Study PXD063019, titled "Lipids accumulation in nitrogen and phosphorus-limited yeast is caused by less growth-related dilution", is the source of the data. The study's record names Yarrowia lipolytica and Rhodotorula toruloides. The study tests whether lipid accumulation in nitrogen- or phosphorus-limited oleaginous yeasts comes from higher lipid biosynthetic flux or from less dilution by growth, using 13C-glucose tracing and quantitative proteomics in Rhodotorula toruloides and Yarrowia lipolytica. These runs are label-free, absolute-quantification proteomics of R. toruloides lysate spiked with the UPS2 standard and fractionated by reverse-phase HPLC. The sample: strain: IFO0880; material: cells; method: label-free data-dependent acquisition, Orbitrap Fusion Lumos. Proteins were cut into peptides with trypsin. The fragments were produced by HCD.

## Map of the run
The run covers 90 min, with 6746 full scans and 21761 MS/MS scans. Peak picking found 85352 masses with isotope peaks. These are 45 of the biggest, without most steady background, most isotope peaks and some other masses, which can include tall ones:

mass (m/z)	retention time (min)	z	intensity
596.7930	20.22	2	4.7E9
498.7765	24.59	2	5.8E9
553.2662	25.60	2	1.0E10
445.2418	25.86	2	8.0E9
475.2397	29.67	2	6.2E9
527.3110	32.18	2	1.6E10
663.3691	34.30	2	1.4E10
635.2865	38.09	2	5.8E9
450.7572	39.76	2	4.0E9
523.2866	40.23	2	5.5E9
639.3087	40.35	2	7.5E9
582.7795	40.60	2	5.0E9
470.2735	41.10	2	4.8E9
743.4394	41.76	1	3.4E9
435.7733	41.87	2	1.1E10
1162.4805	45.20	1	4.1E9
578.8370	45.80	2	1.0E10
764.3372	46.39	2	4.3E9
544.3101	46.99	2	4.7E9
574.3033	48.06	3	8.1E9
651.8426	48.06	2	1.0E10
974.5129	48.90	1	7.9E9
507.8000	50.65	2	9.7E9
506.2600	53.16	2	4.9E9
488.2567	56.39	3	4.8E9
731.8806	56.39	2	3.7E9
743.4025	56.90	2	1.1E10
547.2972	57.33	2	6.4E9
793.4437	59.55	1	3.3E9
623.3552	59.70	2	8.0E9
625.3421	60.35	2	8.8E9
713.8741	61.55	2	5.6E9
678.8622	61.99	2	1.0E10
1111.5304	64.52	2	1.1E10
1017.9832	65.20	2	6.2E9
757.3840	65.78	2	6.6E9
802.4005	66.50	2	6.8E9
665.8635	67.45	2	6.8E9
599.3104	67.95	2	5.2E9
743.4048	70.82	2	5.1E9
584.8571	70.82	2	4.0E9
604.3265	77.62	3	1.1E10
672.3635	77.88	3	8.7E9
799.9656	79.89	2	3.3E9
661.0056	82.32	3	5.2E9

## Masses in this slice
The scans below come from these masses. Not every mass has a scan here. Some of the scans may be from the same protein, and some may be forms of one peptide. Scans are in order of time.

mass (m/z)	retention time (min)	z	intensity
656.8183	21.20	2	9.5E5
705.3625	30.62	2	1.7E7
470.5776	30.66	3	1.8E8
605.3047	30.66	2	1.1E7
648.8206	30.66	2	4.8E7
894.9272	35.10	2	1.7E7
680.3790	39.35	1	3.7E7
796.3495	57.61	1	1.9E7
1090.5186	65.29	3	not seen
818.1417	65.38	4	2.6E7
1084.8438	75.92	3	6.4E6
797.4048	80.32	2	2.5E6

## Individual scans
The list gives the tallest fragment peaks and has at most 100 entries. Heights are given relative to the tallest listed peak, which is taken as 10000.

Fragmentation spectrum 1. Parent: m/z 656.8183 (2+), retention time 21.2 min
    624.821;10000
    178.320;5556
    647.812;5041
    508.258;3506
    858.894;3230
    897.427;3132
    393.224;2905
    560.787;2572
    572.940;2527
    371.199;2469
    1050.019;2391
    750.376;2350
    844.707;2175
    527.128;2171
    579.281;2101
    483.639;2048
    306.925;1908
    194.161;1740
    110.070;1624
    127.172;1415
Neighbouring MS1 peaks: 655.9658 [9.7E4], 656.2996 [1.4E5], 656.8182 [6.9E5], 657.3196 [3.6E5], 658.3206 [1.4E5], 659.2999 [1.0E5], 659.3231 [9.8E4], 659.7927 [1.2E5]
Sequences that fit:
  SSQIM[+15.9949]ELHHSK (prob. 80%)
Explained peaks: imm(H) = 110.070, y3 = 371.199, y4 = 508.258, y9-18^2 = 560.787, p-64^2 = 624.821, p-18^2 = 647.812, y6 = 750.376, y7 = 897.427

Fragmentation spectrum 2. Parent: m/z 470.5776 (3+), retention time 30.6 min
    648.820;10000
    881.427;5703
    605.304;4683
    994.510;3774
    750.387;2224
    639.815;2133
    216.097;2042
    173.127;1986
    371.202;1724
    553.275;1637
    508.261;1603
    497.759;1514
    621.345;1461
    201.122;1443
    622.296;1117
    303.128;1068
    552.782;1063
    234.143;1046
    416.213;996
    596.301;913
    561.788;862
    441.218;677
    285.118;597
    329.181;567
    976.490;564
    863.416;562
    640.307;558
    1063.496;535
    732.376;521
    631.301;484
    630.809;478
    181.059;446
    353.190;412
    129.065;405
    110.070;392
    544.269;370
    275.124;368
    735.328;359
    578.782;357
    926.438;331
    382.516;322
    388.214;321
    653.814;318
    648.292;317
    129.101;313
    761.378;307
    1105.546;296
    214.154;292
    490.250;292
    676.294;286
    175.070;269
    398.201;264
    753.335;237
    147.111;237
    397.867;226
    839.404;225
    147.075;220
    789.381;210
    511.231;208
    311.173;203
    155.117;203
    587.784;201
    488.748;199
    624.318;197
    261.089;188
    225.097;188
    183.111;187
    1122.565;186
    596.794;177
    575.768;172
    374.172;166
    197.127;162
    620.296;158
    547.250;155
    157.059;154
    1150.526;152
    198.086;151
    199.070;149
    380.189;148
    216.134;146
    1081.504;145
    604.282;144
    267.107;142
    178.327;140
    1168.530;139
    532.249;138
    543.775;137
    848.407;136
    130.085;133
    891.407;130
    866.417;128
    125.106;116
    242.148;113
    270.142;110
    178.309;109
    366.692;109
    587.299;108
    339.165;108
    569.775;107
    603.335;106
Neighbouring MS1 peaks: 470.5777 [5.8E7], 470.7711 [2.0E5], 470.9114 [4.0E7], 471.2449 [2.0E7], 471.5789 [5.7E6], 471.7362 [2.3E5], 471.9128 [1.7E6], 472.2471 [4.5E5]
Sequences that fit:
  ISSQIMELHHSK (prob. 99%)
Explained peaks: imm(H) = 110.070, y1-18 = 129.101, y1-17 = 130.085, int. SS-28 = 147.075, y1 = 147.111, int. SS-18 = 157.059, a2 = 173.127, int. SS = 175.070, b2-18 = 183.111, int. SQ-18 = 198.086, b2 = 201.122, int. QI-28 = 214.154, int. SQ = 216.097, y2-18 = 216.134, int. HS = 225.097, y2 = 234.143, int. QI = 242.148, int. ME = 261.089, b3-18 = 270.142, int. HH = 275.124, int. SSQ-18 = 285.118, int. SSQ = 303.128, y5^2 = 311.173, int. SQI = 329.181, y3-18 = 353.190, y6-18^2 = 366.692, y3 = 371.202, int. IME = 374.172, int. ELH = 380.189, b4-18 = 398.201, b4 = 416.213, y7^2 = 441.218, y4-18 = 490.250, y8^2 = 497.759, y4 = 508.261, int. MELH = 511.231, y9-18^2 = 552.782, y9-17^2 = 553.275, y9^2 = 561.788, y10-18^2 = 596.301, y10-17^2 = 596.794, y5-18 = 603.335, y10^2 = 605.304, y5 = 621.345, y11-18^2 = 639.815, y11-17^2 = 640.307, y11^2 = 648.820, y6-18 = 732.376, y6 = 750.387, b7 = 789.381, y7-18 = 863.416, y7 = 881.427, y8 = 994.510, y9-17 = 1105.546, y9 = 1122.565

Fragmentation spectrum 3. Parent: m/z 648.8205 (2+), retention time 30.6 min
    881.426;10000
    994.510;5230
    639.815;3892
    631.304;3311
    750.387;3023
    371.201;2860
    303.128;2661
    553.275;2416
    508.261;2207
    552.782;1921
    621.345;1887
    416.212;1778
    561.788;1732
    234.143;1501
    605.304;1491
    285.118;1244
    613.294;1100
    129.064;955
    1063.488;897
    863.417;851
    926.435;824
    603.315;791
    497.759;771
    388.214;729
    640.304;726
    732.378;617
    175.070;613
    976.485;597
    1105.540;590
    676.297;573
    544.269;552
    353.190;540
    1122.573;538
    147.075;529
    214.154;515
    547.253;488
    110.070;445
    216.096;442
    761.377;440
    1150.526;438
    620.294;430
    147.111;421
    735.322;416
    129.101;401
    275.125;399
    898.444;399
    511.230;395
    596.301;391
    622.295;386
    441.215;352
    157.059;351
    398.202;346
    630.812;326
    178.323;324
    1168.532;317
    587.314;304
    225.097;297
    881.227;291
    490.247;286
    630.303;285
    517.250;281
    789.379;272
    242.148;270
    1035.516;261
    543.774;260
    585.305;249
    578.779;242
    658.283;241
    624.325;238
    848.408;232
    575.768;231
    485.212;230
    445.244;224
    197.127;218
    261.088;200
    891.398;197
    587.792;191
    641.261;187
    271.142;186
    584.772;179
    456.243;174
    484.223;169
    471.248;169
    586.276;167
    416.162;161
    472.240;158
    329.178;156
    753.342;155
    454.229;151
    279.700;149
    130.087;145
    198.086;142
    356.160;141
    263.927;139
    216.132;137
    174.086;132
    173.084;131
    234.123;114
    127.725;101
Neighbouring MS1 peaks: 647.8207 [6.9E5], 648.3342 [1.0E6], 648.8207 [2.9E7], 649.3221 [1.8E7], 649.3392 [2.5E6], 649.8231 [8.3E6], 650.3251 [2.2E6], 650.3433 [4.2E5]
Relative to scan 2, the neutral mass is about 113.08 Da lighter. The two peak together, so the shorter may have broken off the longer in the ion source. The peaks in common include that scan's y6, y7, y7^2, y8, y8^2, y9, y9^2 and y10^2. Moved by the same mass: that scan's b4 to 303.128 (b3 here), b7 to 676.297 (b6 here).
Sequences that fit:
  SSQIMELHHSK (prob. 99%)
Explained peaks: imm(H) = 110.070, y1-18 = 129.101, y1-17 = 130.087, a2 = 147.075, y1 = 147.111, b2-18 = 157.059, b2 = 175.070, int. SQ-18 = 198.086, int. QI-28 = 214.154, int. SQ = 216.096, y2-18 = 216.132, int. HS = 225.097, y2 = 234.143, int. QI = 242.148, int. ME = 261.088, int. HH = 275.125, b3-18 = 285.118, b3 = 303.128, int. SQI = 329.178, y3-18 = 353.190, y3 = 371.201, b4-18 = 398.202, b4 = 416.212, y7^2 = 441.215, y4-18 = 490.247, y8^2 = 497.759, y4 = 508.261, int. MELH = 511.230, int. ELHH = 517.250, b5 = 547.253, y9-18^2 = 552.782, y9-17^2 = 553.275, y9^2 = 561.788, b10^2 = 575.768, y10-18^2 = 596.301, y10^2 = 605.304, y5 = 621.345, p-18^2 = 639.815, p-17^2 = 640.304, b6-18 = 658.283, b6 = 676.297, y6-18 = 732.378, y6 = 750.387, b7 = 789.379, y7-18 = 863.417, y7 = 881.426, a8 = 898.444, b8 = 926.435, y8 = 994.510, b9 = 1063.488, y9-17 = 1105.540, y9 = 1122.573, b10 = 1150.526

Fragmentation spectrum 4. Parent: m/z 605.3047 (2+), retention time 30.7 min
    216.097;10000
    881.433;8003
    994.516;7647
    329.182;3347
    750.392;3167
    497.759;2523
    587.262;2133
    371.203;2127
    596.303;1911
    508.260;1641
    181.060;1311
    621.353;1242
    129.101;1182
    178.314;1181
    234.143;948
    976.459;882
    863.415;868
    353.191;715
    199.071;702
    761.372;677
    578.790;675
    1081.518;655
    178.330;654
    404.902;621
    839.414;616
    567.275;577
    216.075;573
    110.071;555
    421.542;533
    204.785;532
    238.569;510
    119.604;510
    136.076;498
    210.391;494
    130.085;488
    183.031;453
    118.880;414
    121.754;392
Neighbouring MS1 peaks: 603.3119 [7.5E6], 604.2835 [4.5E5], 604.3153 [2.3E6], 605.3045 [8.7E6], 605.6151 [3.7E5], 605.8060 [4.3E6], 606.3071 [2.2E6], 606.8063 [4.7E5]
Compared with scan 3, the neutral mass is about 87.03 Da lighter. The two peak together, so the shorter may have broken off the longer in the ion source. Recurring here: scan 3's y2, y3, y4, y5, y6, y7, y8 and y8^2. Shifted by that mass: scan 3's b3 to 216.097 (b2 here), b4 to 329.182 (b3 here), b8 to 839.414 (b7 here), b9 to 976.459 (b8 here).
Sequences that fit:
  SQIMELHHSK (prob. 99%)
Explained peaks: imm(H) = 110.071, y1-18 = 129.101, y1-17 = 130.085, b2-17 = 199.071, b2 = 216.097, y2 = 234.143, b3 = 329.182, y3-18 = 353.191, y3 = 371.203, y8^2 = 497.759, y4 = 508.260, p-18^2 = 596.303, y5 = 621.353, y6 = 750.392, b7 = 839.414, y7-18 = 863.415, y7 = 881.433, b8 = 976.459, y8 = 994.516

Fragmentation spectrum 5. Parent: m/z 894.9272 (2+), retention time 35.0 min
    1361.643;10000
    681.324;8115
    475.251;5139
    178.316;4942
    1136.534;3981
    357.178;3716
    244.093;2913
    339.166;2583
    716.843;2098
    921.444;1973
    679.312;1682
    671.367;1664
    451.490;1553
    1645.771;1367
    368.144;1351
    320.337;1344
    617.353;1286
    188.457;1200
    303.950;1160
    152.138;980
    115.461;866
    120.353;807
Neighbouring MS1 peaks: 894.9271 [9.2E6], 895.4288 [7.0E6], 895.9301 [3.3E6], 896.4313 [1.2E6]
Sequences that fit:
  ENLAPQSQGGGQFPSSGK (prob. 90%)
Explained peaks: b2 = 244.093, b3-18 = 339.166, b3 = 357.178, y5 = 475.251, y14^2 = 681.324, y15^2 = 716.843, y10 = 921.444, y12 = 1136.534, y14 = 1361.643

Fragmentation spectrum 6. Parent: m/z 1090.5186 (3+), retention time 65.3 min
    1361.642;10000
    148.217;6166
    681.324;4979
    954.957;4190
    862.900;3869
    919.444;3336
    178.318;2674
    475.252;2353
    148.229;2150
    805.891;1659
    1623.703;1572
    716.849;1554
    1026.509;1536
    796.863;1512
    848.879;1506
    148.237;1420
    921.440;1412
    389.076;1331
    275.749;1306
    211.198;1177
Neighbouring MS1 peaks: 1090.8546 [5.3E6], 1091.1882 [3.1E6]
Against scan 5, the neutral mass is about 1480.69 Da heavier. The peaks in common include scan 5's y5, y10, y14, y14^2 and y15^2.
Sequences that fit:
  FNGGGHINHTLFWENLAPQSQGGGQFPSSGK (prob. 60%)
Explained peaks: y5 = 475.252, y14^2 = 681.324, y15^2 = 716.849, b14-18^2 = 796.863, b14^2 = 805.891, b15^2 = 862.900, b16^2 = 919.444, y10 = 921.440, b17^2 = 954.957, y14 = 1361.642

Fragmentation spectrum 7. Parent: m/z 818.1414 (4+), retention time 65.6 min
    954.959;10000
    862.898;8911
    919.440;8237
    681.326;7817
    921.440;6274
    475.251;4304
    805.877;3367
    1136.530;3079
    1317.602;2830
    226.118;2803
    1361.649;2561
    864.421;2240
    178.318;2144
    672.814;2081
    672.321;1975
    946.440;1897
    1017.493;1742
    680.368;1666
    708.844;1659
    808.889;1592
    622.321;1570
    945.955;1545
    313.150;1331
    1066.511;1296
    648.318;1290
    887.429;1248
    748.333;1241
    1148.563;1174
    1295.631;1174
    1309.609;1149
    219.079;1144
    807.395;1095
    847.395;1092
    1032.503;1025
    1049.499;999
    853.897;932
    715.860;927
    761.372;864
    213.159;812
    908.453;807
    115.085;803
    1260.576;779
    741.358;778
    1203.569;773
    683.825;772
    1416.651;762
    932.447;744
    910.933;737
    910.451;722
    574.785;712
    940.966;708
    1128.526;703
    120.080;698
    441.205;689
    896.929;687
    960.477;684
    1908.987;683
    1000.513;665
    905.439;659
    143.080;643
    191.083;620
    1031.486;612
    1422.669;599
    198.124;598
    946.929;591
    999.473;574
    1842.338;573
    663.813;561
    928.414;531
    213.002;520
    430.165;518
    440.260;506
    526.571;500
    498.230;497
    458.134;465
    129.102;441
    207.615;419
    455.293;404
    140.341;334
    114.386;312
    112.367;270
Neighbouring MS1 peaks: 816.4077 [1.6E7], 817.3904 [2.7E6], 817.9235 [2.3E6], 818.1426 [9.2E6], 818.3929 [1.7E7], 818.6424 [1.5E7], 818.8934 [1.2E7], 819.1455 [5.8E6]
Relative to scan 5, this peptide measures about 1480.70 Da heavier. Recurring here: that scan's y5, y10, y12, y14 and y14^2.
Sequences that fit:
  FNGGGHINHTLFWENLAPQSQGGGQFPSSGK (prob. 99%)
Explained peaks: imm(F) = 120.080, y1-18 = 129.102, int. PQ-28 = 198.124, int. PQ = 226.118, int. PQS = 313.150, int. PQSQ = 441.205, y5 = 475.251, int. PQSQG = 498.230, b11^2 = 574.785, y6 = 622.321, b12^2 = 648.318, y14-18^2 = 672.321, y14-17^2 = 672.814, y14^2 = 681.326, b13^2 = 741.358, b14^2 = 805.877, y8 = 807.395, y9-17 = 847.395, b15-18^2 = 853.897, b15^2 = 862.898, y9 = 864.421, b16-17^2 = 910.933, b16^2 = 919.440, y10 = 921.440, b26^3 = 932.447, b17-18^2 = 945.955, b17-17^2 = 946.440, b17^2 = 954.959, y11-18 = 1031.486, y11 = 1049.499, y12 = 1136.530, b11 = 1148.563, b22^2 = 1203.569, b24^2 = 1260.576, b12 = 1295.631, y14 = 1361.649

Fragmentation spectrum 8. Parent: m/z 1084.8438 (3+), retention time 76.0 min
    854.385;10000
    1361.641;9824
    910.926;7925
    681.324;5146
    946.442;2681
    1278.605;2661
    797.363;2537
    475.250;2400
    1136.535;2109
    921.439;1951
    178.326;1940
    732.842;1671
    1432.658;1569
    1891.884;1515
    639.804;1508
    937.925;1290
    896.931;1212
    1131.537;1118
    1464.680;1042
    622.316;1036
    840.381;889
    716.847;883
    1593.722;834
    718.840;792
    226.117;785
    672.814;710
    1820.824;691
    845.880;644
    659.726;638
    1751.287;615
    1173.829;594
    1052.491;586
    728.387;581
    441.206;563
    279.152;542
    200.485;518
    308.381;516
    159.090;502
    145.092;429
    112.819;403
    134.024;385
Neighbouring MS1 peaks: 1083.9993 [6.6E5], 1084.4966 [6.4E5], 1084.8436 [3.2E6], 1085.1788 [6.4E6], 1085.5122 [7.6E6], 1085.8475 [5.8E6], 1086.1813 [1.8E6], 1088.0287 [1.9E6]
Sequences that fit:
  FN[-17.0265]GGGHINHTLFWENLAPQSQGGGQFPSSGK (prob. 20%)
  FNGGGHIN[-17.0265]HTLFWENLAPQSQGGGQFPSSGK (prob. 20%)
These differ only in where the modification sits.
Explained peaks for the first candidate: imm(W) = 159.090, int. PQ = 226.117, int. PQSQ = 441.206, y5 = 475.250, y6 = 622.316, b12^2 = 639.804, y14-17^2 = 672.814, y14^2 = 681.324, y15^2 = 716.847, b13^2 = 732.842, b14^2 = 797.363, b15-17^2 = 845.880, b15^2 = 854.385, b16^2 = 910.926, y10 = 921.439, b17-17^2 = 937.925, b17^2 = 946.442, y20-18^2 = 1052.491, b11 = 1131.537, y12 = 1136.535, b12 = 1278.605, y14 = 1361.641, b13 = 1464.680, b14 = 1593.722, b17 = 1891.884

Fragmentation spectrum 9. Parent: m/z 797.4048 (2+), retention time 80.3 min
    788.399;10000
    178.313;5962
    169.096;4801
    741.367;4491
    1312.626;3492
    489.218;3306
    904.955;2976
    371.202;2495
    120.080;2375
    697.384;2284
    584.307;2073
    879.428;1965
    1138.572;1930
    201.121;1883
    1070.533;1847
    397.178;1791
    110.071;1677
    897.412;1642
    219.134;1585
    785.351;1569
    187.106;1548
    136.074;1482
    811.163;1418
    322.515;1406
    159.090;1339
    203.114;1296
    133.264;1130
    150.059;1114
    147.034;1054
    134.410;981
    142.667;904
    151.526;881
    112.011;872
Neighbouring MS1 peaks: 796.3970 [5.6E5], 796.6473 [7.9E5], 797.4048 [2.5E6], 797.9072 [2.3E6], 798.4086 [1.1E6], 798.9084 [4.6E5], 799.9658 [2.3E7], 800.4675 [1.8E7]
Sequences that fit:
  PAISSQIM[+15.9949]ELHHSK (prob. 45%)
  PAISSQIMELH[+15.9949]HSK (prob. 30%)
These differ only in where the modification sits.
Explained peaks for the first candidate: imm(H) = 110.071, b2 = 169.096, int. IS = 201.121, y3 = 371.202, b6 = 584.307, b7 = 697.384, p-18^2 = 788.399, y7 = 897.412, y9 = 1138.572, y11 = 1312.626

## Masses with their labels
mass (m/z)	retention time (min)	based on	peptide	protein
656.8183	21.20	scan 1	SSQIM[+15.9949]ELHHSK (uncertain)	Superoxide dismutase (A0A2T0A5F0), if the peptide is right
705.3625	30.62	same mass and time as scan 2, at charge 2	ISSQIMELHHSK	Superoxide dismutase (A0A2T0A5F0)
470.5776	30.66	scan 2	ISSQIMELHHSK	Superoxide dismutase (A0A2T0A5F0)
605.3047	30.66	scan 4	SQIMELHHSK	Superoxide dismutase (A0A2T0A5F0)
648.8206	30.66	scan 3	SSQIMELHHSK	Superoxide dismutase (A0A2T0A5F0)
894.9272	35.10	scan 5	ENLAPQSQGGGQFPSSGK	Superoxide dismutase (A0A2T0A5F0)
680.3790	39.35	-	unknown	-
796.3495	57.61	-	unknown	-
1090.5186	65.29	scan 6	FNGGGHINHTLFWENLAPQSQGGGQFPSSGK (uncertain)	Superoxide dismutase (A0A2T0A5F0), if the peptide is right
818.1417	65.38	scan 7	FNGGGHINHTLFWENLAPQSQGGGQFPSSGK	Superoxide dismutase (A0A2T0A5F0)
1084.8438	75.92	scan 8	FN[-17.0265]GGGHINHTLFWENLAPQSQGGGQFPSSGK (only a guess)	Superoxide dismutase (A0A2T0A5F0), if the peptide is right
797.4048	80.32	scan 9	PAISSQIM[+15.9949]ELHHSK (only a guess)	Superoxide dismutase (A0A2T0A5F0), if the peptide is right

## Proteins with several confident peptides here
- Scans 2, 3, 4, 5 and 7: 5 peptides of Superoxide dismutase (AAT19DRAFT_15909, A0A2T0A5F0). These scans cover residues 33-44 and 81-111 of its 212 residues. Scans 1, 6, 8 and 9 may belong here too.